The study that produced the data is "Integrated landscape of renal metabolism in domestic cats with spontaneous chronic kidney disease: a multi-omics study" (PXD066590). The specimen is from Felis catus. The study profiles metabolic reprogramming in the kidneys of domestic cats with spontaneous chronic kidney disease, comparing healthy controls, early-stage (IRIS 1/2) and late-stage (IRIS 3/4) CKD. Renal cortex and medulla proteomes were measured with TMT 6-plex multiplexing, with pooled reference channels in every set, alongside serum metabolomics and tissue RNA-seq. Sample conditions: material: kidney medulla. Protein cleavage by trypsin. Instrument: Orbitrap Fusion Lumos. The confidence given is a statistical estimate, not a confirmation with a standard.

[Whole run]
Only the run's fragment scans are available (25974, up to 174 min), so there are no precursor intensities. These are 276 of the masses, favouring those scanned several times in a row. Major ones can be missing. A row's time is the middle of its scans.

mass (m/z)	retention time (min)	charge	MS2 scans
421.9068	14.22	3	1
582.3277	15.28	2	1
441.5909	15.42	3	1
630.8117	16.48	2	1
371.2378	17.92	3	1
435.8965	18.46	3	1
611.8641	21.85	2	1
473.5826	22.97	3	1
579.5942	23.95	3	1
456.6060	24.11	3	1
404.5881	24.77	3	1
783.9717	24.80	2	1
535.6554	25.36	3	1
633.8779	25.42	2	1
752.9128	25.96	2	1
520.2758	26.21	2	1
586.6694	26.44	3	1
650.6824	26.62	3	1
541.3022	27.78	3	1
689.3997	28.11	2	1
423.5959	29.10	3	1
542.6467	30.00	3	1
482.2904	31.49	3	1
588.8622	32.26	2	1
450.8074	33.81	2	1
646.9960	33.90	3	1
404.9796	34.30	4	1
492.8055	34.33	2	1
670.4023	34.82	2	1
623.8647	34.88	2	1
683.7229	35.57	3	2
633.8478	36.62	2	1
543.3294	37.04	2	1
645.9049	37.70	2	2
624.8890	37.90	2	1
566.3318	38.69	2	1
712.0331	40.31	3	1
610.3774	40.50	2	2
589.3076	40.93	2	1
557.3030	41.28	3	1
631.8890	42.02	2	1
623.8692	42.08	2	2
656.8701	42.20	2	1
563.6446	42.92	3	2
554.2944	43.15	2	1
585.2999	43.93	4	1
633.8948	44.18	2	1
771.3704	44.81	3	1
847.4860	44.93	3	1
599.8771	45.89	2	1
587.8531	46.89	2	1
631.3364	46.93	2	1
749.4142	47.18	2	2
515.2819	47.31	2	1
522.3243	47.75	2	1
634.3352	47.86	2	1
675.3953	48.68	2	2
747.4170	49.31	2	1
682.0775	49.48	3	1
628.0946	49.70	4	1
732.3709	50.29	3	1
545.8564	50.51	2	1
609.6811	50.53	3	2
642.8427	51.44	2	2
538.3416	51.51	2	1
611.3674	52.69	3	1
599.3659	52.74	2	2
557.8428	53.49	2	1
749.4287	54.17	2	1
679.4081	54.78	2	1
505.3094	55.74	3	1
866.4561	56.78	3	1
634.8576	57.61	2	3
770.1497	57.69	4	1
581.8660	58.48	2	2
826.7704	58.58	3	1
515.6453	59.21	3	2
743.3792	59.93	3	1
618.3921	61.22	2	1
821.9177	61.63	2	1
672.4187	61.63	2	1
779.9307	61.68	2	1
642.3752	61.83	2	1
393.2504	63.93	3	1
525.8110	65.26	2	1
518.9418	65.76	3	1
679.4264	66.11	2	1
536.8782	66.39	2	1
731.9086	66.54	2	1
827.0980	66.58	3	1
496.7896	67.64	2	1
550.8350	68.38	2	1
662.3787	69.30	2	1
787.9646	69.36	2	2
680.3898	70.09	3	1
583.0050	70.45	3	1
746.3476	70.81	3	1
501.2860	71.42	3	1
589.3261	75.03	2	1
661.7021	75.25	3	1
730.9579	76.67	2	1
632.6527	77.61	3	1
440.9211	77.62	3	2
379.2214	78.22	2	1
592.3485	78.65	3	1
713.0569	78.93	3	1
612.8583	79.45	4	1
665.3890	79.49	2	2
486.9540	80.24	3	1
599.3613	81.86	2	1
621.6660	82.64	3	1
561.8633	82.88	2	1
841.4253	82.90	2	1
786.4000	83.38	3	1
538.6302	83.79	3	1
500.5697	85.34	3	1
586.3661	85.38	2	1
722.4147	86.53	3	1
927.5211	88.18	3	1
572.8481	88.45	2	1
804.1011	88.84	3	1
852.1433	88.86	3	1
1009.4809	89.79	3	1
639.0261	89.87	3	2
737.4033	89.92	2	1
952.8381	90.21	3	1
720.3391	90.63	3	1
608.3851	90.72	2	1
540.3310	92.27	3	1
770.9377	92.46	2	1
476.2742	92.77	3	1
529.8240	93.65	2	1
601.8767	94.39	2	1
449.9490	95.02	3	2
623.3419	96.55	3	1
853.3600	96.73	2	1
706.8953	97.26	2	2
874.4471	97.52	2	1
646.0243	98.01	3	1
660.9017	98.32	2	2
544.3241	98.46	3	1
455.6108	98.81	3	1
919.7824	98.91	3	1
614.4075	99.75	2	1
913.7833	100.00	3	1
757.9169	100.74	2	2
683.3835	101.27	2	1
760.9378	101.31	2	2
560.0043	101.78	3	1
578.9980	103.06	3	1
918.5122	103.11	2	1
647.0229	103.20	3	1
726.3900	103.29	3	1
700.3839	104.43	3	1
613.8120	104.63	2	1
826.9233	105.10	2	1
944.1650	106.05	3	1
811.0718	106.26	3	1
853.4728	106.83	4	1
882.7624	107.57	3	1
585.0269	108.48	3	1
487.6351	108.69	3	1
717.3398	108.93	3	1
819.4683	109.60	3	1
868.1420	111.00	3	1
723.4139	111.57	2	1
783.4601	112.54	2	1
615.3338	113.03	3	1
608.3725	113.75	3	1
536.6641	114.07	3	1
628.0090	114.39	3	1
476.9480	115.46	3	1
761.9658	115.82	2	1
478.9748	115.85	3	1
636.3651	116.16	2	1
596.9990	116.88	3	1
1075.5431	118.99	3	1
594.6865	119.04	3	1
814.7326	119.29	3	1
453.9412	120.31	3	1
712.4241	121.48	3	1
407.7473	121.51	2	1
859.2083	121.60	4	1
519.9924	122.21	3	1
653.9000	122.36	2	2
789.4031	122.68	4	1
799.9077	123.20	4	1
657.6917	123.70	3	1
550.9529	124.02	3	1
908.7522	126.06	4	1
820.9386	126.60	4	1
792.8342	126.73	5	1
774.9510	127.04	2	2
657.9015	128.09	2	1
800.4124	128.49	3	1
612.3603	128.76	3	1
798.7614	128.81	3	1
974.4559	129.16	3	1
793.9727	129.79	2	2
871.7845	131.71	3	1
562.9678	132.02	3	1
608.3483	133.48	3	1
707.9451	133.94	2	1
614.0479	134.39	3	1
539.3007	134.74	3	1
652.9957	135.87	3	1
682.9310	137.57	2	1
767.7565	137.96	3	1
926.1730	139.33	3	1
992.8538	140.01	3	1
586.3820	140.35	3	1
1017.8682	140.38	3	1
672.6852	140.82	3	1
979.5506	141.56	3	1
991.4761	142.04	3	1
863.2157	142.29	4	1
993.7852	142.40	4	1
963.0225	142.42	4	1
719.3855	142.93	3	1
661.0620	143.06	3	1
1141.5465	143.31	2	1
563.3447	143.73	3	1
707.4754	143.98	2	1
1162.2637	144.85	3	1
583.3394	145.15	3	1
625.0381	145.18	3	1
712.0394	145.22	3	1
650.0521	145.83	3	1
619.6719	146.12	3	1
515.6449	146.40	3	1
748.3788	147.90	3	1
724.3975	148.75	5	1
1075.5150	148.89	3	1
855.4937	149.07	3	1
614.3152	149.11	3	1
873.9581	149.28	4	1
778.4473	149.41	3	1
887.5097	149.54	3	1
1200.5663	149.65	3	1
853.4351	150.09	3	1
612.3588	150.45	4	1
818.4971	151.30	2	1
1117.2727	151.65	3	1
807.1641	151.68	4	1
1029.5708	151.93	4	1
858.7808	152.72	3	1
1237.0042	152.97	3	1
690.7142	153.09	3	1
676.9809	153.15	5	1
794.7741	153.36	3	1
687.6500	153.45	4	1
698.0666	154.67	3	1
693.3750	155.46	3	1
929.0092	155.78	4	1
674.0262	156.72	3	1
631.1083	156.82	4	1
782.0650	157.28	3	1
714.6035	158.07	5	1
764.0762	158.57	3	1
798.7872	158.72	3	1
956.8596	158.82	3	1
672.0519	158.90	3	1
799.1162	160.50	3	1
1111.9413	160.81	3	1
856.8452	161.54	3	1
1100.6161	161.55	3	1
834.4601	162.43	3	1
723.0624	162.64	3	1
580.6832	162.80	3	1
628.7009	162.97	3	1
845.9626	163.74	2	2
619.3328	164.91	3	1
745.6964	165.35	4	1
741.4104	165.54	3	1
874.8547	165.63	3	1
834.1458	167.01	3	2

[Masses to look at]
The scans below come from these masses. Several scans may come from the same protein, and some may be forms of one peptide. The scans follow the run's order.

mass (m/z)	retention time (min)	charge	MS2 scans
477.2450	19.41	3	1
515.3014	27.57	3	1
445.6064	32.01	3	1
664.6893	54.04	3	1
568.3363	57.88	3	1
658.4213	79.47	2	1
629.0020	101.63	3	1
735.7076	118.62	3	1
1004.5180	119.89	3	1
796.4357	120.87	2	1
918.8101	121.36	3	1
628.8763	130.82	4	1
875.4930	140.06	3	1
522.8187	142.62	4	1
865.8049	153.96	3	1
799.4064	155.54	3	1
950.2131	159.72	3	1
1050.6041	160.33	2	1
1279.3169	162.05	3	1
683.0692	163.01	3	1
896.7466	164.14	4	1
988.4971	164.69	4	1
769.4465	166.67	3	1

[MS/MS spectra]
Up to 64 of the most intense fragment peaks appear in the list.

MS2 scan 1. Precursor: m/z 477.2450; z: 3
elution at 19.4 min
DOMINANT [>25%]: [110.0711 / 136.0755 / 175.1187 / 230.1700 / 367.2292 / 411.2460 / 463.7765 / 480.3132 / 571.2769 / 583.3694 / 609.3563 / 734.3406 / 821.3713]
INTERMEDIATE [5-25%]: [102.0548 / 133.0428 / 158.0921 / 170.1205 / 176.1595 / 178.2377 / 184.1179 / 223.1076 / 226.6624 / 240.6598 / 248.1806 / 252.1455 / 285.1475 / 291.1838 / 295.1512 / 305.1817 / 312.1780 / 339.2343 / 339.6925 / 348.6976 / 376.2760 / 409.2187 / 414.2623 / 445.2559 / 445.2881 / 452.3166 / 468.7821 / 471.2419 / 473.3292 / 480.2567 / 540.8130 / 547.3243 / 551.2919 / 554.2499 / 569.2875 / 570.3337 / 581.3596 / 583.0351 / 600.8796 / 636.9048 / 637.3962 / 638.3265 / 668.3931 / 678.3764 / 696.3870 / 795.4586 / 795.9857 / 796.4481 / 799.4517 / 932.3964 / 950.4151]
Call: [TMT6plex]-HLESYC[Carbamidomethyl]VHR
Estimated confidence: confident
Not ruled out: none in contention
What each peak is: 367.2292 [b1] | 230.1700 [intact tag] | 571.2769 [y4] | 821.3713 [y6] | 175.1187 [y1] | 136.0755 [immonium Y] | 480.3132 [b2] | 734.3406 [y5] | 110.0711 [immonium H] | 411.2460 [y3] | 609.3563 [b3] | 696.3870 [b4] | 312.1780 [y2] | 348.6976 [b4²⁺] | 339.2343 [a1] | 305.1817 [b3²⁺] | 678.3764 [b4-H2O] | 339.6925 [b4-H2O²⁺] | 950.4151 [y7] | 184.1179 [b1²⁺] | 133.0428 [immonium C(cam)] | 295.1512 [y2-NH3] | 102.0548 [immonium E] | 668.3931 [a4] | 240.6598 [b2²⁺] | 158.0921 [y1-NH3] | 581.3596 [a3] | 554.2499 [y4-NH3] | 932.3964 [y7-H2O] | 452.3166 [a2] | 471.2419 [prec-H2O³⁺]

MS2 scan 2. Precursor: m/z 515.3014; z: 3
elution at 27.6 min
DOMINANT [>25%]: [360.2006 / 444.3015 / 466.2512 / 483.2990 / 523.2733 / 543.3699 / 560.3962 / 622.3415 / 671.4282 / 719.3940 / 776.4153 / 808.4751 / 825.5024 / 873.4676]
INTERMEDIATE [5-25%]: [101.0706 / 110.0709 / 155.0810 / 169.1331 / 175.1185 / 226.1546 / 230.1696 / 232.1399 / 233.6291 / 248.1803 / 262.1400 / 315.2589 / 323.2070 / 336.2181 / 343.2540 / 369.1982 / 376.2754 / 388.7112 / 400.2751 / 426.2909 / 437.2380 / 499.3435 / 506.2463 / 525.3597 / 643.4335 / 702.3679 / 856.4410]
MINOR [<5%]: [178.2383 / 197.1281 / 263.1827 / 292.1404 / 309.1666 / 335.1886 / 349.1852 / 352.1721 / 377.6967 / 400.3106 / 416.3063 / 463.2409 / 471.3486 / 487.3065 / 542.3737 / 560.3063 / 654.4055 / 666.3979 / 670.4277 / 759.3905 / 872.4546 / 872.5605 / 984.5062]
Call: [TMT6plex]-ITVQPGPVGPHGR
Estimated confidence: confident
Not ruled out: none in contention
What each peak is: 873.4676 [y9] | 543.3699 [b3] | 671.4282 [b4] | 444.3015 [b2] | 523.2733 [y5] | 719.3940 [y7] | 776.4153 [y8] | 360.2006 [y7²⁺] | 622.3415 [y6] | 825.5024 [b6] | 466.2512 [y4] | 808.4751 [b6-NH3] | 230.1696 [intact tag] | 343.2540 [b1] | 437.2380 [y9²⁺] | 101.0706 [immonium Q] | 169.1331 [int(PV-CO)] | 426.2909 [b2-H2O] | 643.4335 [a4] | 525.3597 [b3-H2O] | 155.0810 [int(PG)] | 110.0709 [immonium H] | 506.2463 [y5-NH3] | 232.1399 [y2] | 315.2589 [a1] | 856.4410 [y9-NH3] | 388.7112 [y8²⁺] | 175.1185 [y1] | 262.1400 [y5²⁺] | 702.3679 [y7-NH3] | 233.6291 [y4²⁺] | 369.1982 [y3] | 759.3905 [y8-NH3] | 197.1281 [int(PV)] | 292.1404 [int(GPH)] | 416.3063 [a2] | 352.1721 [y3-NH3] | 654.4055 [b4-NH3] | 984.5062 [y10-NH3]

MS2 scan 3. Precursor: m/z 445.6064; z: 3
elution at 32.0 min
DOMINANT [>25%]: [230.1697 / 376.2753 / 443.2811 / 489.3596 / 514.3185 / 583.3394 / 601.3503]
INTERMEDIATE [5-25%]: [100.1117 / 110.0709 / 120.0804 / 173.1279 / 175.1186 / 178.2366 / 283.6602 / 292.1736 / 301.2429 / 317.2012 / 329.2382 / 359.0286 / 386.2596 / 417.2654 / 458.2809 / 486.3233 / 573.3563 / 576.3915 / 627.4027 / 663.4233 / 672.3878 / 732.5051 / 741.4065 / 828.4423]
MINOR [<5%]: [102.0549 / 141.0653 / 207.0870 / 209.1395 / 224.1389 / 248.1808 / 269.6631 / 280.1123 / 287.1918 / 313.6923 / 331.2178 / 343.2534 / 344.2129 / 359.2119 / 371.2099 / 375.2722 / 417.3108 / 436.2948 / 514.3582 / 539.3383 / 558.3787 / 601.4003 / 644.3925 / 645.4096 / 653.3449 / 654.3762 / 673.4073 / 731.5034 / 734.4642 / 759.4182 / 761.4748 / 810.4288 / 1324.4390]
Call: [TMT6plex]-VNASASSLK[TMT6plex]
Estimated confidence: confident
Not ruled out: none in contention
What each peak is: 376.2753 [y1] | 230.1697 [intact tag] | 489.3596 [y2] | 443.2811 [b2] | 514.3185 [b3] | 601.3503 [b4] | 583.3394 [b4-H2O] | 576.3915 [y3] | 663.4233 [y4] | 672.3878 [b5] | 329.2382 [b1] | 486.3233 [a3] | 741.4065 [b6-H2O] | 573.3563 [a4] | 301.2429 [a1] | 828.4423 [b7-H2O] | 644.3925 [a5] | 558.3787 [y3-H2O] | 645.4096 [y4-H2O] | 654.3762 [b5-H2O] | 759.4182 [b6] | 734.4642 [y5]

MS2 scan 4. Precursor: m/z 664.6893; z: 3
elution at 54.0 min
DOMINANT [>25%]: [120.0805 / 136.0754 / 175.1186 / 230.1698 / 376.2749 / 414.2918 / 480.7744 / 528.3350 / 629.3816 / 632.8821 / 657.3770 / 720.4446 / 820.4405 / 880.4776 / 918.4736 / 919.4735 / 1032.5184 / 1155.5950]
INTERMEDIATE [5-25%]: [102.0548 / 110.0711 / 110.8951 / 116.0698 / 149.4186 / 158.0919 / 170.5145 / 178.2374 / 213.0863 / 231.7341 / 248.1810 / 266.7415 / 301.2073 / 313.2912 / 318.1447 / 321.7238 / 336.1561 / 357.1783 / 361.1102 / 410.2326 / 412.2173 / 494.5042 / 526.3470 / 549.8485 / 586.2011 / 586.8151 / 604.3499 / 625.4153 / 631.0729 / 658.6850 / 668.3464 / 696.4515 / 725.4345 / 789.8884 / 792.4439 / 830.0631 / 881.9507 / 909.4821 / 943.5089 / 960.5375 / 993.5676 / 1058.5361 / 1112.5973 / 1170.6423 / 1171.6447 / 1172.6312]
Call: [TMT6plex]-AINEYPDSC[Carbamidomethyl]AVLVRR
Estimated confidence: confident
Not ruled out: none in contention
What each peak is: 657.3770 [b4] | 480.7744 [y8²⁺] | 136.0754 [immonium Y] | 820.4405 [b5] | 175.1186 [y1] | 230.1698 [intact tag] | 528.3350 [b3] | 1032.5184 [b7] | 1155.5950 [y10-NH3] | 629.3816 [a4] | 414.2918 [b2] | 668.3464 [y11²⁺] | 586.8151 [y10²⁺] | 1172.6312 [y10] | 301.2073 [b1] | 696.4515 [y6-NH3] | 792.4439 [a5] | 1058.5361 [y9-NH3] | 658.6850 [prec-H2O³⁺] | 526.3470 [y4-NH3] | 213.0863 [int(PD)] | 909.4821 [b14²⁺] | 960.5375 [y8] | 789.8884 [y13²⁺] | 625.4153 [y5-NH3] | 321.7238 [y5²⁺] | 943.5089 [y8-NH3] | 158.0919 [y1-NH3] | 357.1783 [int(INE)] | 102.0548 [immonium E]

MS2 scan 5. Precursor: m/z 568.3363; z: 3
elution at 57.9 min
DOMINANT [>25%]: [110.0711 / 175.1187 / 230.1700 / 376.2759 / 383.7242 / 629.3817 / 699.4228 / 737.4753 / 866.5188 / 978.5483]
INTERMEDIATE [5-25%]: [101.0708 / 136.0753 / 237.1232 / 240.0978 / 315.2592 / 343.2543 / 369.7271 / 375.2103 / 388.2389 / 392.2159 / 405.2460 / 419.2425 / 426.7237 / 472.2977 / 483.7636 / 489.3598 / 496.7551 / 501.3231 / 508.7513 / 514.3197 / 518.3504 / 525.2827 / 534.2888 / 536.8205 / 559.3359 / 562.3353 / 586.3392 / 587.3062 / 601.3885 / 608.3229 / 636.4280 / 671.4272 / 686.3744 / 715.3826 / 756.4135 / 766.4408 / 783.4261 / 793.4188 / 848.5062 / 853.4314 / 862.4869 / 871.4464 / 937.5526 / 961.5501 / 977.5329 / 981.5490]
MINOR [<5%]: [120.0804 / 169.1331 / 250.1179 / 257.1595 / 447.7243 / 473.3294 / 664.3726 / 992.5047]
Call: [TMT6plex]-GTLQHAETFLK[TMT6plex]
Estimated confidence: confident
Not ruled out: none in contention
What each peak is: 629.3817 [b4] | 110.0711 [immonium H] | 383.7242 [b5²⁺] | 376.2759 [y1] | 230.1700 [intact tag] | 737.4753 [y4] | 866.5188 [y5] | 636.4280 [y3] | 489.3598 [y2] | 501.3231 [b3] | 937.5526 [y6] | 419.2425 [b6²⁺] | 483.7636 [b7²⁺] | 525.2827 [b8-H2O²⁺] | 562.3353 [prec-H2O³⁺] | 601.3885 [a4] | 534.2888 [b8²⁺] | 848.5062 [y5-H2O] | 388.2389 [b2] | 375.2103 [b5-NH3²⁺] | 766.4408 [b5] | 101.0708 [immonium Q] | 120.0804 [immonium F] | 473.3294 [a3]
Apparently also in the isolation window: [TMT6plex]-IENIYVR/2 at m/z 568.34, with 175.1187 [y1] | 472.2977 [b2] | 586.3392 [b3] | 664.3726 [y5] | 699.4228 [b4] | 793.4188 [y6] | 862.4869 [b5] | 961.5501 [b6]

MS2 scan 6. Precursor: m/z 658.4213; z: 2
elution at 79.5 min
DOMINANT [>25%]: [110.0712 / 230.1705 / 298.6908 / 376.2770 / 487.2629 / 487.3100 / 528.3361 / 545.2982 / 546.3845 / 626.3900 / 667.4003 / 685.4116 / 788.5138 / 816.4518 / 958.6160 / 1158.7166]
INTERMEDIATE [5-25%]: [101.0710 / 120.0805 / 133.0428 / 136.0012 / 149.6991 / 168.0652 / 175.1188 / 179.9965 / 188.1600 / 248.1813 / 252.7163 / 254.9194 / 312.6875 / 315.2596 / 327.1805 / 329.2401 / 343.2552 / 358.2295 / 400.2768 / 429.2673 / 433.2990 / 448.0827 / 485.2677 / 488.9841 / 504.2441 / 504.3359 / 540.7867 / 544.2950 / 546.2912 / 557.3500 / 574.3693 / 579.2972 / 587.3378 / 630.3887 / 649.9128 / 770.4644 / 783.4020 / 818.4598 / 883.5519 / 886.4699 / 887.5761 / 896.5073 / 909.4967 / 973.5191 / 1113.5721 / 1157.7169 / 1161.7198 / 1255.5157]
Call: [TMT6plex]-QAVELLGK[TMT6plex]
Estimated confidence: confident
Not ruled out: none in contention
What each peak is: 230.1705 [intact tag] | 376.2770 [y1] | 958.6160 [y7] | 788.5138 [y5] | 546.3845 [y3] | 528.3361 [b3] | 433.2990 [y2] | 429.2673 [b2] | 770.4644 [b5] | 883.5519 [b6] | 649.9128 [prec-NH3²⁺] | 887.5761 [y6] | 358.2295 [b1] | 101.0710 [immonium Q]
Apparently also in the isolation window: [TMT6plex]-VVEQMC[Carbamidomethyl]VTQYQK[TMT6plex]/3 at m/z 657.69, with 504.3359 [y2] | 557.3500 [b3] | 667.4003 [y3] | 685.4116 [b4] | 816.4518 [b5] | 896.5073 [y5]

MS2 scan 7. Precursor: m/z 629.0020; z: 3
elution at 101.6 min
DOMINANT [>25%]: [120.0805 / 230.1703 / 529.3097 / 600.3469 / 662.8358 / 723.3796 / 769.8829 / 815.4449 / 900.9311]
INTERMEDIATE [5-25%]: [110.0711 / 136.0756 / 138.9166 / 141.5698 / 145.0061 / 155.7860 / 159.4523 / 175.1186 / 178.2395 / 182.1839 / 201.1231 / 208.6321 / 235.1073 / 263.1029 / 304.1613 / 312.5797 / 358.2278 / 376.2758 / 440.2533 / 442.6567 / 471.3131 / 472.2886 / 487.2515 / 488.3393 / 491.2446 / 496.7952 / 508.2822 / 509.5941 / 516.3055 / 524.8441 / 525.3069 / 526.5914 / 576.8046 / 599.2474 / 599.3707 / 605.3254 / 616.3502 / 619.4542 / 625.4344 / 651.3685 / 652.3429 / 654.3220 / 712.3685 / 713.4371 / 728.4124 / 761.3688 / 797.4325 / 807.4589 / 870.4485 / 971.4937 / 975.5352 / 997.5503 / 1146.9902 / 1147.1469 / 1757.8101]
Call: [TMT6plex]-QIQESVTFASQVYR
Estimated confidence: probable
Not ruled out: none in contention
What each peak is: 120.0805 [immonium F] | 230.1703 [intact tag] | 815.4449 [b5] | 723.3796 [y6] | 175.1186 [y1] | 870.4485 [y7] | 136.0756 [immonium Y] | 652.3429 [y5] | 471.3131 [b2] | 728.4124 [b4] | 971.4937 [y8] | 797.4325 [b5-H2O] | 599.3707 [b3] | 997.5503 [b7-H2O] | 358.2278 [b1]

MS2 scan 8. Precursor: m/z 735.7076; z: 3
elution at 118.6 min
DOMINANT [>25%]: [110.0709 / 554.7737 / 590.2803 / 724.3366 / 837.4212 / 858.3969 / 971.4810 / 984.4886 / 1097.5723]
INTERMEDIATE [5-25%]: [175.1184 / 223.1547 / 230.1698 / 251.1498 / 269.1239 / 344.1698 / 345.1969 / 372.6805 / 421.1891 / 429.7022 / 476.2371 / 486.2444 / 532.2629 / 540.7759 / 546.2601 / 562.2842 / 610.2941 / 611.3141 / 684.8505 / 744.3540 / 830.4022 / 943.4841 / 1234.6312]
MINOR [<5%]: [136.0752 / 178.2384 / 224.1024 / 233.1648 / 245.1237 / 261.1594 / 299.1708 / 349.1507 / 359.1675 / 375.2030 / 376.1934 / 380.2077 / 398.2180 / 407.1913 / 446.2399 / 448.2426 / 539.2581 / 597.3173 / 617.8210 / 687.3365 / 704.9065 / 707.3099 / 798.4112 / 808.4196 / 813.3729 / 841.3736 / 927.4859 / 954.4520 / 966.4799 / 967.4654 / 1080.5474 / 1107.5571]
Call: [TMT6plex]-DMNPGNLHLFINAYNSR
Estimated confidence: confident
Not ruled out: none in contention
What each peak is: 984.4886 [y8] | 858.3969 [b6] | 971.4810 [b7] | 110.0709 [immonium H] | 1097.5723 [y9] | 590.2803 [b3] | 554.7737 [b8²⁺] | 837.4212 [y7] | 724.3366 [y6] | 1234.6312 [y10] | 744.3540 [b5] | 540.7759 [y9-NH3²⁺] | 943.4841 [a7] | 269.1239 [int(NPG)] | 611.3141 [b9²⁺] | 830.4022 [a6] | 251.1498 [int(LH)] | 345.1969 [b1] | 223.1547 [int(LH-CO)] | 684.8505 [b10²⁺] | 476.2371 [b2] | 610.2941 [y5] | 546.2601 [b8-NH3²⁺] | 230.1698 [intact tag] | 175.1184 [y1] | 562.2842 [a3] | 136.0752 [immonium Y] | 967.4654 [y8-NH3] | 539.2581 [y4] | 808.4196 [y14²⁺] | 1080.5474 [y9-NH3] | 617.8210 [y10²⁺] | 446.2399 [int(FINA)] | 707.3099 [y6-NH3] | 233.1648 [int(LF-CO)] | 954.4520 [b7-NH3] | 798.4112 [b12²⁺] | 841.3736 [b6-NH3] | 448.2426 [a2] | 261.1594 [int(LF)] | 359.1675 [y3-NH3] | 299.1708 [int(INA)] | 398.2180 [int(HLF)] | 376.1934 [y3] | 349.1507 [int(NAY)] | 966.4799 [y8-H2O] | 245.1237 [y2-NH3] | 375.2030 [int(FIN)] | 687.3365 [b4]

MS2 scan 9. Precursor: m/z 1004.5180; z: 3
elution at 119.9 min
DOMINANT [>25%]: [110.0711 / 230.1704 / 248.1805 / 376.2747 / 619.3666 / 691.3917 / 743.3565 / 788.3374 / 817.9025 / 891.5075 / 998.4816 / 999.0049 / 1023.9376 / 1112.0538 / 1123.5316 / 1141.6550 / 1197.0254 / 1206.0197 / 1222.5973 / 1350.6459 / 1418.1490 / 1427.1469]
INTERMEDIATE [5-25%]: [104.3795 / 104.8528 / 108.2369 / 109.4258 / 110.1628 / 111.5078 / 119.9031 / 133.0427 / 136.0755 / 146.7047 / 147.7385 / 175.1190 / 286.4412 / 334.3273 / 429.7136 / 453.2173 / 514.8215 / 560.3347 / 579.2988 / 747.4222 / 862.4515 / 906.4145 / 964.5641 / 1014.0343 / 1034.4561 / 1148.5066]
Call: [TMT6plex]-EFLQDTC[Carbamidomethyl]VQYVQEHITVNNSK[TMT6plex] picked at isotope +1
Estimated confidence: confident
Not ruled out: none in contention
What each peak is: 891.5075 [y6] | 230.1704 [intact tag] | 1123.5316 [b7] | 376.2747 [y1] | 1350.6459 [b9] | 619.3666 [b3] | 691.3917 [y4] | 1222.5973 [b8] | 110.0711 [immonium H] | 1141.6550 [y8] | 862.4515 [b5] | 136.0755 [immonium Y] | 747.4222 [b4] | 133.0427 [immonium C(cam)]

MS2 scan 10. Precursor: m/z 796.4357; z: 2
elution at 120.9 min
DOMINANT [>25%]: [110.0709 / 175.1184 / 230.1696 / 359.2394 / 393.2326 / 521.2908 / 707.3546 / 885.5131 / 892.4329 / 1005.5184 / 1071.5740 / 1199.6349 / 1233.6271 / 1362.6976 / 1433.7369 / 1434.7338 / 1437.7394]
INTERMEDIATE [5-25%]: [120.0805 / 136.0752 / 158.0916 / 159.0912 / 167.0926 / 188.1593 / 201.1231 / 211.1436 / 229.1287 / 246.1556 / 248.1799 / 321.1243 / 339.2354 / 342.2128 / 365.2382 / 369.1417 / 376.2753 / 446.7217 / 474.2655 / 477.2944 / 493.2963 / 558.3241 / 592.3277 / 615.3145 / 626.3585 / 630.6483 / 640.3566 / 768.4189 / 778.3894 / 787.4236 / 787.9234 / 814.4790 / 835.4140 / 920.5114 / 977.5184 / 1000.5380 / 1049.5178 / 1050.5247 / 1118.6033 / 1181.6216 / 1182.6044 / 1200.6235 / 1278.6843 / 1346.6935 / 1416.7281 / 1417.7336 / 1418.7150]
Call: [TMT6plex]-YQADAGGLLDLAR
Estimated confidence: confident
Not ruled out: none in contention
What each peak is: 359.2394 [y3] | 885.5131 [y9] | 707.3546 [b4] | 230.1696 [intact tag] | 1233.6271 [b10] | 175.1184 [y1] | 892.4329 [b7] | 1005.5184 [b8] | 393.2326 [b1] | 1199.6349 [y12] | 521.2908 [b2] | 1071.5740 [y11] | 365.2382 [a1] | 1000.5380 [y10] | 787.9234 [prec-NH3²⁺] | 1182.6044 [y12-NH3] | 592.3277 [b3] | 778.3894 [b5] | 814.4790 [y8] | 835.4140 [b6] | 136.0752 [immonium Y] | 977.5184 [a8] | 493.2963 [a2] | 1118.6033 [b9] | 787.4236 [prec-H2O²⁺] | 229.1287 [y2-NH3] | 474.2655 [y4] | 1181.6216 [y12-H2O] | 246.1556 [y2] | 342.2128 [y3-NH3] | 158.0916 [y1-NH3]

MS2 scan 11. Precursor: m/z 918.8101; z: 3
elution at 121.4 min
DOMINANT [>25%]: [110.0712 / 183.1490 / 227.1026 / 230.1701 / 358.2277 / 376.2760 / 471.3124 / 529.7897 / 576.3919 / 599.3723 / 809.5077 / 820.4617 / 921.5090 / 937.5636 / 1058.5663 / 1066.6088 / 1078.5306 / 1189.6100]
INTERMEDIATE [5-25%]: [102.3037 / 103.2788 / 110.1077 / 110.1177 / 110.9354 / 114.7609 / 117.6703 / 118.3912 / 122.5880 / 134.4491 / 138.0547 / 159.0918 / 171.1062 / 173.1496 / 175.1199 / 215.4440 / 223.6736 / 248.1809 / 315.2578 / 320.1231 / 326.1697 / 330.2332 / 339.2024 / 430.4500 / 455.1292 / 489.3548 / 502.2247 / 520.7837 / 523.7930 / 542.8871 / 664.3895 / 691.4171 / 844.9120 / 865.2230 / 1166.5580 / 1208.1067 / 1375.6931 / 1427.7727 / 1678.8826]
Call: [TMT6plex]-QLQPLQEPESWMHTEDSLK[TMT6plex]
Estimated confidence: confident
Not ruled out: none in contention
What each peak is: 1066.6088 [b7] | 599.3723 [b3] | 1058.5663 [y7] | 230.1701 [intact tag] | 921.5090 [y6] | 110.0712 [immonium H] | 471.3124 [b2] | 376.2760 [y1] | 820.4617 [y5] | 1189.6100 [y8] | 576.3919 [y3] | 358.2277 [b1] | 809.5077 [b5] | 227.1026 [int(EP)] | 937.5636 [b6] | 1078.5306 [y16²⁺] | 529.7897 [y7²⁺] | 159.0918 [immonium W] | 844.9120 [y12²⁺] | 691.4171 [y4] | 489.3548 [y2] | 339.2024 [int(LQP)] | 1375.6931 [y9] | 330.2332 [a1] | 520.7837 [y7-H2O²⁺]

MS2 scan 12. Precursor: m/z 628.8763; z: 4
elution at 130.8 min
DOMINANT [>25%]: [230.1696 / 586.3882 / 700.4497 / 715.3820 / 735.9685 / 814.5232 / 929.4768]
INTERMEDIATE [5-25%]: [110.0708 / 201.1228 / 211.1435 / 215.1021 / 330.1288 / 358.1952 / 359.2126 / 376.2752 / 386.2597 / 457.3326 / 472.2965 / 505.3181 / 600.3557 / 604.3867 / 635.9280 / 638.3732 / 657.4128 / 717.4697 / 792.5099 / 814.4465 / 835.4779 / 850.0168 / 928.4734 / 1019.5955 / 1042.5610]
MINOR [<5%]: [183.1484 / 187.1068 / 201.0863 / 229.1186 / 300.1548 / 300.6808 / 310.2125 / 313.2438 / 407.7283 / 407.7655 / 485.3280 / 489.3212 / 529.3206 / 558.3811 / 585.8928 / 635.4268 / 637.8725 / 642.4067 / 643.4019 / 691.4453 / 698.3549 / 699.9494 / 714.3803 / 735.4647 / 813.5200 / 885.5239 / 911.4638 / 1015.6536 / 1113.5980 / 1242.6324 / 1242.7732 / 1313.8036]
Call: [TMT6plex]-ELQDVDLAEVK[TMT6plex]PLVEK[TMT6plex]
Estimated confidence: confident
Not ruled out: none in contention
What each peak is: 929.4768 [b6] | 715.3820 [b4] | 814.5232 [y5] | 735.9685 [y9²⁺] | 230.1696 [intact tag] | 700.4497 [y8²⁺] | 586.3882 [y6²⁺] | 635.9280 [y7²⁺] | 505.3181 [y2] | 850.0168 [y11²⁺] | 600.3557 [b3] | 604.3867 [y3] | 376.2752 [y1] | 657.4128 [int(AEVK[TMT6plex])] | 472.2965 [b2] | 792.5099 [y10²⁺] | 814.4465 [b5] | 359.2126 [b1] | 457.3326 [int(VK[TMT6plex])] | 717.4697 [y4] | 201.1228 [int(DL-CO)] | 1042.5610 [b7] | 215.1021 [int(DV)] | 211.1435 [int(PL)] | 330.1288 [int(DVD)] | 183.1484 [int(PL-CO)] | 698.3549 [b4-NH3] | 201.0863 [int(AE)] | 187.1068 [int(DV-CO)] | 691.4453 [y8-H2O²⁺] | 229.1186 [int(DL)] | 1242.6324 [b9] | 300.1548 [int(DLA)] | 310.2125 [int(PLV)] | 1113.5980 [b8] | 407.7655 [y5²⁺] | 911.4638 [b6-H2O]

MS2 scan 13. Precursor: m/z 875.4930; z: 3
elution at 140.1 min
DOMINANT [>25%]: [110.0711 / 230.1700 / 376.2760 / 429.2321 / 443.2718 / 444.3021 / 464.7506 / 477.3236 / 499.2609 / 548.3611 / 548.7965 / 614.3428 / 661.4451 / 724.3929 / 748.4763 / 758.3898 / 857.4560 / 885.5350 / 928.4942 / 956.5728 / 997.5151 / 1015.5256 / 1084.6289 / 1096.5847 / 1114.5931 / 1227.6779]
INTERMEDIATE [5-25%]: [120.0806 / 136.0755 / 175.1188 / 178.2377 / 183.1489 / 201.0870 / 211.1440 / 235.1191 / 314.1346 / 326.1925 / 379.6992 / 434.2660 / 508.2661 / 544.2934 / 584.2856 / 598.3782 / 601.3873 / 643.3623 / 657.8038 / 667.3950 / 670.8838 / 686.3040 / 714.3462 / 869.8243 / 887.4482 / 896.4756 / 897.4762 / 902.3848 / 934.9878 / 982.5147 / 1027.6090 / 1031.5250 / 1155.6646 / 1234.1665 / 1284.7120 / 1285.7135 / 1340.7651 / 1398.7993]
Call: [TMT6plex]-EGQVDVASVLLEAGAAHSLATK[TMT6plex]
Estimated confidence: confident
Not ruled out: none in contention
What each peak is: 758.3898 [b5] | 748.4763 [y5] | 997.5151 [b8-H2O] | 661.4451 [y4] | 110.0711 [immonium H] | 885.5350 [y6] | 548.3611 [y3] | 1114.5931 [b9] | 1015.5256 [b8] | 1227.6779 [b10] | 928.4942 [b7] | 230.1700 [intact tag] | 376.2760 [y1] | 477.3236 [y2] | 1084.6289 [y9] | 443.2718 [y6²⁺] | 1096.5847 [b9-H2O] | 956.5728 [y7] | 857.4560 [b6] | 1155.6646 [y10] | 544.2934 [b3] | 643.3623 [b4] | 869.8243 [prec-NH3³⁺] | 1340.7651 [b11] | 982.5147 [b18²⁺] | 1285.7135 [y11 isotope] | 1027.6090 [y8] | 1284.7120 [y11] | 434.2660 [y6-H2O²⁺] | 201.0870 [int(EA)]

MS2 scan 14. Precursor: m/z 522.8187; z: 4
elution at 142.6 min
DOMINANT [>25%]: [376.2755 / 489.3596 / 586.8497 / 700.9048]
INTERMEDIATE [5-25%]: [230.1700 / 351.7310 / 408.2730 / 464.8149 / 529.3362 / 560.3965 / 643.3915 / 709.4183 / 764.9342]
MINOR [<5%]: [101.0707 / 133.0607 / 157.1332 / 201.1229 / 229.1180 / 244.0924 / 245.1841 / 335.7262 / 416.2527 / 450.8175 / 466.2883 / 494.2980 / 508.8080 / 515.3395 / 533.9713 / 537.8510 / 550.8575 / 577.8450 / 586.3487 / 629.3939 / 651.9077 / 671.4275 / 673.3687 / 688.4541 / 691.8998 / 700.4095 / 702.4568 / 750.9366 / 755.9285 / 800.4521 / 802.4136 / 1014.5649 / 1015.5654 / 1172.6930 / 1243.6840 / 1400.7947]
Call: [TMT6plex]-K[TMT6plex]DILEDLDQALK[TMT6plex]
Estimated confidence: confident
Not ruled out: none in contention
What each peak is: 586.8497 [b6²⁺] | 700.9048 [b8²⁺] | 376.2755 [y1] | 489.3596 [y2] | 643.3915 [b7²⁺] | 560.3965 [y3] | 529.3362 [b5²⁺] | 764.9342 [b9²⁺] | 351.7310 [b2²⁺] | 464.8149 [b4²⁺] | 408.2730 [b3²⁺] | 230.1700 [intact tag] | 671.4275 [y4-NH3] | 577.8450 [b6-H2O²⁺] | 101.0707 [immonium Q] | 800.4521 [b10²⁺] | 755.9285 [b9-H2O²⁺] | 244.0924 [int(DQ)] | 229.1180 [int(DI)] | 245.1841 [y2²⁺] | 688.4541 [y4] | 201.1229 [int(DI-CO)] | 691.8998 [b8-H2O²⁺] | 702.4568 [b2] | 1400.7947 [b8] | 1172.6930 [b6] | 1014.5649 [y7-NH3]

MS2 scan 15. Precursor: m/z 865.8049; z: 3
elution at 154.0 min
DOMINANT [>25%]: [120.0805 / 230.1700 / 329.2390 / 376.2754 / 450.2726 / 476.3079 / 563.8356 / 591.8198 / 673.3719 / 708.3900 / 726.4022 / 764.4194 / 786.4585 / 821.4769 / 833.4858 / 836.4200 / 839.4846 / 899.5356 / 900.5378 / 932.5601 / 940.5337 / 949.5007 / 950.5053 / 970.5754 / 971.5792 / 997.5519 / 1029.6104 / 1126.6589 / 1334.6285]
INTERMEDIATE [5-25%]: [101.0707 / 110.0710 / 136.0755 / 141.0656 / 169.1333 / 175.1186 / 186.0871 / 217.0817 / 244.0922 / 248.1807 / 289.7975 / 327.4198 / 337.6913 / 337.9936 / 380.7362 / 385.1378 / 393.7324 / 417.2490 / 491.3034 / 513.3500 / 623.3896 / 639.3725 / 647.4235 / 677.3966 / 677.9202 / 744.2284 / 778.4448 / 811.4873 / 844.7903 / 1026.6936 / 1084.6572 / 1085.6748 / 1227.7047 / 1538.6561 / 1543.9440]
Call: [TMT6plex]-VFYSITGQGADTPPVGVFIIER
Estimated confidence: confident
Not ruled out: none in contention
What each peak is: 1126.6589 [y10] | 726.4022 [b4] | 230.1700 [intact tag] | 839.4846 [b5] | 1029.6104 [y9] | 563.8356 [y10²⁺] | 450.2726 [int(PPVGV)] | 940.5337 [b6] | 821.4769 [b5-H2O] | 997.5519 [b7] | 932.5601 [y8] | 708.3900 [b4-H2O] | 476.3079 [b2] | 833.4858 [y7] | 120.0805 [immonium F] | 329.2390 [b1] | 811.4873 [a5] | 1227.7047 [y11] | 175.1186 [y1] | 417.2490 [y3] | 639.3725 [b3] | 677.3966 [y5] | 244.0922 [int(GAD)] | 101.0707 [immonium Q] | 136.0755 [immonium Y]

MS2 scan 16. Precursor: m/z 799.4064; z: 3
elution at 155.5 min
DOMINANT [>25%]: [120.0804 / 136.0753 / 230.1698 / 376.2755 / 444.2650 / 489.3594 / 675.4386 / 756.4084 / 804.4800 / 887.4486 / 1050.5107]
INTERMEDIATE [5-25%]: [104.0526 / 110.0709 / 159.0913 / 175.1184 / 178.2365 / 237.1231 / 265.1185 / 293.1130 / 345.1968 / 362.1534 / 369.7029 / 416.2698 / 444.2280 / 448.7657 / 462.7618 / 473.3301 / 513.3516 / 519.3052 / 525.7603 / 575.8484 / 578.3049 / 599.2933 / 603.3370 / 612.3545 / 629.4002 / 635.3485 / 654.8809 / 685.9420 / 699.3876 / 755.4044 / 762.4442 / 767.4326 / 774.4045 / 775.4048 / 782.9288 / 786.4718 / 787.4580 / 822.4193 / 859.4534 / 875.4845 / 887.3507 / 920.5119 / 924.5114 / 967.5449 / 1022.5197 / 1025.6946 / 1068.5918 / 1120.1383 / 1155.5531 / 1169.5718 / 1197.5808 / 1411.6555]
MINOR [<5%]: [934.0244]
Call: [TMT6plex]-DVPASGMYFMTYEWLK[TMT6plex]
Estimated confidence: confident
Not ruled out: none in contention
What each peak is: 887.4486 [b7] | 376.2755 [y1] | 756.4084 [b6] | 136.0753 [immonium Y] | 1050.5107 [b8] | 489.3594 [y2] | 675.4386 [y3] | 804.4800 [y4] | 230.1698 [intact tag] | 120.0804 [immonium F] | 444.2650 [b2] | 1197.5808 [b9] | 967.5449 [y5] | 104.0526 [immonium M] | 787.4580 [y4-NH3] | 1068.5918 [y6] | 859.4534 [a7] | 159.0913 [immonium W] | 612.3545 [b4] | 1022.5197 [a8] | 699.3876 [b5] | 345.1968 [b1] | 786.4718 [y4-H2O] | 237.1231 [int(TY-CO)] | 293.1130 [int(YE)] | 1411.6555 [b11-H2O] | 265.1185 [int(TY)] | 416.2698 [a2]

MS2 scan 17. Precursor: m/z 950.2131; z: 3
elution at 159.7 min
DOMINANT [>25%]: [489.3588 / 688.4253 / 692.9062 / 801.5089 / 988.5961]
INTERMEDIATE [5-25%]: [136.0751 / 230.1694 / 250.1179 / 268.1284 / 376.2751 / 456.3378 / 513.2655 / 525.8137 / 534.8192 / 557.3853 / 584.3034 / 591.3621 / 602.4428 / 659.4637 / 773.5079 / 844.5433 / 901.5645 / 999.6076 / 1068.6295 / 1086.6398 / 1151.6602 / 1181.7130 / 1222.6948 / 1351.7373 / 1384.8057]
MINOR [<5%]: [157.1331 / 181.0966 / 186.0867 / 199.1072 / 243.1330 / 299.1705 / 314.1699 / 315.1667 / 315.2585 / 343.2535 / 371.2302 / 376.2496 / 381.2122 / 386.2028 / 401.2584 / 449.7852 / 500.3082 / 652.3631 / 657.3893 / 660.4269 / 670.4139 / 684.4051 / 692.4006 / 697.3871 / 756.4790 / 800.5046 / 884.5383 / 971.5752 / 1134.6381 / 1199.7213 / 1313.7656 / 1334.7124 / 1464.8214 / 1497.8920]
Call: [TMT6plex]-IITMLPTSINAIEAYSGANGILK[TMT6plex]
Estimated confidence: confident
Not ruled out: none in contention
What each peak is: 801.5089 [b5] | 688.4253 [b4] | 489.3588 [y2] | 988.5961 [y8] | 376.2751 [y1] | 901.5645 [y7] | 773.5079 [y5] | 1068.6295 [b8-H2O] | 659.4637 [y4] | 1151.6602 [y9] | 230.1694 [intact tag] | 1086.6398 [b8] | 999.6076 [b7] | 557.3853 [b3] | 1351.7373 [y11] | 513.2655 [int(PTSIN)] | 1222.6948 [y10] | 584.3034 [int(PTSINA)] | 1181.7130 [b9-H2O] | 456.3378 [b2] | 1384.8057 [b11] | 844.5433 [y6] | 136.0751 [immonium Y] | 602.4428 [y3] | 343.2535 [b1] | 1313.7656 [b10] | 670.4139 [b4-H2O] | 299.1705 [int(INA)] | 186.0867 [int(NA)] | 1199.7213 [b9] | 884.5383 [y7-NH3] | 243.1330 [int(IE)] | 1464.8214 [y12] | 181.0966 [int(PT-H2O)] | 315.2585 [a1] | 660.4269 [a4] | 315.1667 [int(SIN)] | 756.4790 [y5-NH3] | 199.1072 [int(PT)] | 971.5752 [y8-NH3] | 1134.6381 [y9-NH3] | 1334.7124 [y11-NH3] | 386.2028 [int(SINA)] | 314.1699 [int(AIE)] | 1497.8920 [b12]

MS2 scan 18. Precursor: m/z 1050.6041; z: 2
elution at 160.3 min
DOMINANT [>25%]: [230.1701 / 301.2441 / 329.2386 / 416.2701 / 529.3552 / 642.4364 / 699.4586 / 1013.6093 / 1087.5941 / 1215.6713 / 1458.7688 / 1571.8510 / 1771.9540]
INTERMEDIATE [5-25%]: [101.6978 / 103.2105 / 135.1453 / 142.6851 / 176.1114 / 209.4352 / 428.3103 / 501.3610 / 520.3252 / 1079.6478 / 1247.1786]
Call: [TMT6plex]-VSLLGWSDGGITALIAAAR
Estimated confidence: probable
Not ruled out: none in contention
What each peak is: 1013.6093 [y11] | 529.3552 [b3] | 230.1701 [intact tag] | 416.2701 [b2] | 1087.5941 [b8] | 642.4364 [b4] | 699.4586 [b5] | 1458.7688 [y15] | 1571.8510 [y16] | 301.2441 [a1] | 1771.9540 [y18] | 1215.6713 [y13] | 329.2386 [b1] | 501.3610 [a3]

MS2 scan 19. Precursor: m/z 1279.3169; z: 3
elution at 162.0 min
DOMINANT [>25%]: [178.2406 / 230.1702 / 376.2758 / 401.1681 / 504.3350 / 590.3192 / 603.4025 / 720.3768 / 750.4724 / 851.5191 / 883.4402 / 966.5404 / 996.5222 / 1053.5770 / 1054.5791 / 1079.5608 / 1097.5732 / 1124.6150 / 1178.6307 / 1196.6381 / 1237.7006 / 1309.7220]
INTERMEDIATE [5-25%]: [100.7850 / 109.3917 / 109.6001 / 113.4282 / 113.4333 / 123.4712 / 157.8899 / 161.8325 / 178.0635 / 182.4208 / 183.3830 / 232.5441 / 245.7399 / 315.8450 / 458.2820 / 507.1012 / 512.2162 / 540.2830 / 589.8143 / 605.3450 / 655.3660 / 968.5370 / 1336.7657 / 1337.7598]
Call: unidentified

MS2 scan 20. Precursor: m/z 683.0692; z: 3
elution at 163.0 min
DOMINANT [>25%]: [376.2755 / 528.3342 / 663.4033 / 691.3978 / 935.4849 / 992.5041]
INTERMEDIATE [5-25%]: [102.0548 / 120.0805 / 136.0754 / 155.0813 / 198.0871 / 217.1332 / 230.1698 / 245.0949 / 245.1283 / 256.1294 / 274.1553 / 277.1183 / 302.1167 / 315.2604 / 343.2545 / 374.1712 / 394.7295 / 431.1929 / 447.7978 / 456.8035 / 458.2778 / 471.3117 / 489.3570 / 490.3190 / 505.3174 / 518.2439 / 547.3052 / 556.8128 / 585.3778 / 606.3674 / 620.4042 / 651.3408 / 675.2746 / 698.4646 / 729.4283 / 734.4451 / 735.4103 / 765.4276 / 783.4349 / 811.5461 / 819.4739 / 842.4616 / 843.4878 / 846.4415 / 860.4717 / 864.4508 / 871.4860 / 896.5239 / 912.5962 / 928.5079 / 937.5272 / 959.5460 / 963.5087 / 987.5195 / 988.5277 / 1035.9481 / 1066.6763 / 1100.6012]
Call: [TMT6plex]-LLELITATVEETEK[TMT6plex]
Estimated confidence: confident
Not ruled out: none in contention
What each peak is: 376.2755 [y1] | 698.4646 [b4] | 811.5461 [b5] | 230.1698 [intact tag] | 864.4508 [y5] | 735.4103 [y4] | 606.3674 [y3] | 505.3174 [y2] | 585.3778 [b3] | 1066.6763 [b8-H2O] | 846.4415 [y5-H2O] | 315.2604 [a1] | 343.2545 [b1] | 102.0548 [immonium E] | 912.5962 [b6]

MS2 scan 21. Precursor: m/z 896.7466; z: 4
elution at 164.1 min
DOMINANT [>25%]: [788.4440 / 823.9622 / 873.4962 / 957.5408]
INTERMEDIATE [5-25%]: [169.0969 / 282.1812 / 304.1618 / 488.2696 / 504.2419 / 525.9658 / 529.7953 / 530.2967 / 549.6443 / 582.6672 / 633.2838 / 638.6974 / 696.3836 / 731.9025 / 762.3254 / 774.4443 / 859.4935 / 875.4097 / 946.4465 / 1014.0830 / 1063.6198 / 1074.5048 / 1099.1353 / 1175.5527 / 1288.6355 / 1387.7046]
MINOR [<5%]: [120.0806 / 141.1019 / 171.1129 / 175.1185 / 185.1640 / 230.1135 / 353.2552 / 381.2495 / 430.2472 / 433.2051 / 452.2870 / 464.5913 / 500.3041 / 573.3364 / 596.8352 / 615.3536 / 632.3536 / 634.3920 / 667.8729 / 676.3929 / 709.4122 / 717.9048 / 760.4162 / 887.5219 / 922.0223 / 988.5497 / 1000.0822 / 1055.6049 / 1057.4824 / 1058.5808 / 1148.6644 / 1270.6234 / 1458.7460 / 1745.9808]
Call: [TMT6plex]-RDELLAQHAAGALAVPALVAVLTQAIEEAEER
Estimated confidence: confident
Not ruled out: none in contention
What each peak is: 873.4962 [b15²⁺] | 823.9622 [b14²⁺] | 957.5408 [b17²⁺] | 788.4440 [b13²⁺] | 1175.5527 [y10] | 549.6443 [b14³⁺] | 731.9025 [b12²⁺] | 1014.0830 [b18²⁺] | 946.4465 [y8] | 582.6672 [b15³⁺] | 638.6974 [b17³⁺] | 875.4097 [y7] | 1074.5048 [y9] | 1288.6355 [y11] | 762.3254 [y6] | 282.1812 [int(PAL)] | 1099.1353 [b20²⁺] | 169.0969 [int(PA)] | 1063.6198 [b19²⁺] | 525.9658 [b13³⁺] | 504.2419 [y4] | 633.2838 [y5] | 488.2696 [b12³⁺] | 696.3836 [b11²⁺] | 304.1618 [y2] | 1387.7046 [y12] | 667.8729 [b10²⁺] | 596.8352 [b8²⁺] | 464.5913 [b11³⁺] | 1055.6049 [b7] | 632.3536 [b9²⁺] | 175.1185 [y1] | 1458.7460 [y13] | 381.2495 [int(LAVP)] | 1148.6644 [b21²⁺] | 676.3929 [b18³⁺] | 433.2051 [y3] | 452.2870 [int(PALVA)] | 1057.4824 [y9-NH3] | 1745.9808 [b15] | 709.4122 [b19³⁺] | 1270.6234 [y11-H2O] | 141.1019 [int(PA-CO)] | 171.1129 [int(AV)] | 922.0223 [b16²⁺] | 230.1135 [int(TQ)]

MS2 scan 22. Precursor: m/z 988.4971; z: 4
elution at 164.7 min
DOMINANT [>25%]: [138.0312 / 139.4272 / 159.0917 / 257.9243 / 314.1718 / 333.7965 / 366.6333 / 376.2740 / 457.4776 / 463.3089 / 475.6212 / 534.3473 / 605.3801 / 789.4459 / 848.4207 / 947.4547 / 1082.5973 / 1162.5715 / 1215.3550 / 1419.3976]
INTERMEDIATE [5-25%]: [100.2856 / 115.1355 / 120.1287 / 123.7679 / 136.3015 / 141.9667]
Call: [TMT6plex]-FALNNPEM[Oxidation]VEGLVLINVNPC[Carbamidomethyl]AEGWMDWAASK[TMT6plex] picked at isotope +1
Estimated confidence: possible
Not ruled out: none in contention
What each peak is: 789.4459 [b5] | 534.3473 [y3] | 463.3089 [y2] | 605.3801 [y4] | 159.0917 [immonium W] | 376.2740 [y1] | 1162.5715 [b8]

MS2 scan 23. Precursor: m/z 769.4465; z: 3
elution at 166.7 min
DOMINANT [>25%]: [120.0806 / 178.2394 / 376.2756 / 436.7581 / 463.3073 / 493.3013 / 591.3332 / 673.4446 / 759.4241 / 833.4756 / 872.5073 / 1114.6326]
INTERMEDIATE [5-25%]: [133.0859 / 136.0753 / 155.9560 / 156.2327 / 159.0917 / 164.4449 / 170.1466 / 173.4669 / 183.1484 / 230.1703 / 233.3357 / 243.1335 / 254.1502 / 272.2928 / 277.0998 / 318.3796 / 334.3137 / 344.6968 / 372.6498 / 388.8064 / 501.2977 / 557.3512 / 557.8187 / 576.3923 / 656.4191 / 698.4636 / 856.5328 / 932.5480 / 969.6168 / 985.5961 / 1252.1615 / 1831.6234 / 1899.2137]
Call: [TMT6plex]-VFDPALLEFLVC[Carbamidomethyl]PLSK[TMT6plex]
Estimated confidence: confident
Not ruled out: none in contention
What each peak is: 872.5073 [b6] | 673.4446 [y4] | 833.4756 [y5] | 759.4241 [b5] | 591.3332 [b3] | 376.2756 [y1] | 463.3073 [y2] | 120.0806 [immonium F] | 1114.6326 [b8] | 656.4191 [y4-NH3] | 243.1335 [int(LE)] | 932.5480 [y6] | 230.1703 [intact tag] | 985.5961 [b7] | 576.3923 [y3]

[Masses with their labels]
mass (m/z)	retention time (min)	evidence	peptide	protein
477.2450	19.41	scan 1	[TMT6plex]-HLESYC[Carbamidomethyl]VHR	NDUFB9
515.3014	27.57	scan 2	[TMT6plex]-ITVQPGPVGPHGR	COL4A2
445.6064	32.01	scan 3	[TMT6plex]-VNASASSLK[TMT6plex]	FSCN1
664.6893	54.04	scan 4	[TMT6plex]-AINEYPDSC[Carbamidomethyl]AVLVRR	APIP
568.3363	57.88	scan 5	[TMT6plex]-GTLQHAETFLK[TMT6plex]	CTH
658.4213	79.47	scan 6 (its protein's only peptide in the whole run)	[TMT6plex]-QAVELLGK[TMT6plex]	NAPG (rests on one peptide)
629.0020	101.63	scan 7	[TMT6plex]-QIQESVTFASQVYR	ANK2
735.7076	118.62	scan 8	[TMT6plex]-DMNPGNLHLFINAYNSR	NDRG1
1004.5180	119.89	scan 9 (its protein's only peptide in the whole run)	[TMT6plex]-EFLQDTC[Carbamidomethyl]VQYVQEHITVNNSK[TMT6plex] picked at isotope +1	PROCR (rests on one peptide)
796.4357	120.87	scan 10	[TMT6plex]-YQADAGGLLDLAR	Acyl-CoA thioesterase 2 (A0ABI8A1C5)
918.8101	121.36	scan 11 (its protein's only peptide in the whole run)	[TMT6plex]-QLQPLQEPESWMHTEDSLK[TMT6plex]	PROCR (rests on one peptide)
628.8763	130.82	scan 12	[TMT6plex]-ELQDVDLAEVK[TMT6plex]PLVEK[TMT6plex]	NDRG1
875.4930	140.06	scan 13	[TMT6plex]-EGQVDVASVLLEAGAAHSLATK[TMT6plex]	ANK2
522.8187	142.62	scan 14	[TMT6plex]-K[TMT6plex]DILEDLDQALK[TMT6plex]	CTH
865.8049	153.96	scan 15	[TMT6plex]-VFYSITGQGADTPPVGVFIIER	CDH1
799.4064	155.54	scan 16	[TMT6plex]-DVPASGMYFMTYEWLK[TMT6plex]	SLC25A20
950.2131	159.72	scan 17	[TMT6plex]-IITMLPTSINAIEAYSGANGILK[TMT6plex]	HIBADH
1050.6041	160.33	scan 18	[TMT6plex]-VSLLGWSDGGITALIAAAR	BPHL
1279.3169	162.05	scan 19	unknown	-
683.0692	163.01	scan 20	[TMT6plex]-LLELITATVEETEK[TMT6plex]	EPPK1
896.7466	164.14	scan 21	[TMT6plex]-RDELLAQHAAGALAVPALVAVLTQAIEEAEER	EPPK1
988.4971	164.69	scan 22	[TMT6plex]-FALNNPEM[Oxidation]VEGLVLINVNPC[Carbamidomethyl]AEGWMDWAASK[TMT6plex] picked at isotope +1 (uncertain)	NDRG1, if the peptide is right
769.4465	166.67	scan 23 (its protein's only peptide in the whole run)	[TMT6plex]-VFDPALLEFLVC[Carbamidomethyl]PLSK[TMT6plex]	PYURF (rests on one peptide)

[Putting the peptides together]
- Scans 5 and 14: 2 peptides of Cystathionine gamma-lyase (CTH, A0ABI7Y2U1). These scans cover residues 320-330 and 384-395 of its 405 residues.
- Scans 7 and 13: 2 peptides of Ankyrin 2 (ANK2, A0ABI7YAW4). These scans cover residues 555-576 and 1287-1300 of its 4114 residues.
- Scans 8 and 12: 2 peptides of N-myc downstream-regulated gene 1 protein (NDRG1, A0ABI7WCY6). These scans cover residues 4-19 and 267-283 of its 433 residues. Scan 22 may belong here too.
- Scans 9 and 11: 2 peptides of MHC class I-like antigen recognition-like domain-containing protein (PROCR, A0ABI8A1V8). These scans cover residues 72-90 and 183-203 of its 241 residues.
- Scans 20 and 21: 2 peptides of Epiplakin 1 (EPPK1, A0ABI7VST6). These scans cover residues 1831-1844 and 2660-2691 of its 5019 residues.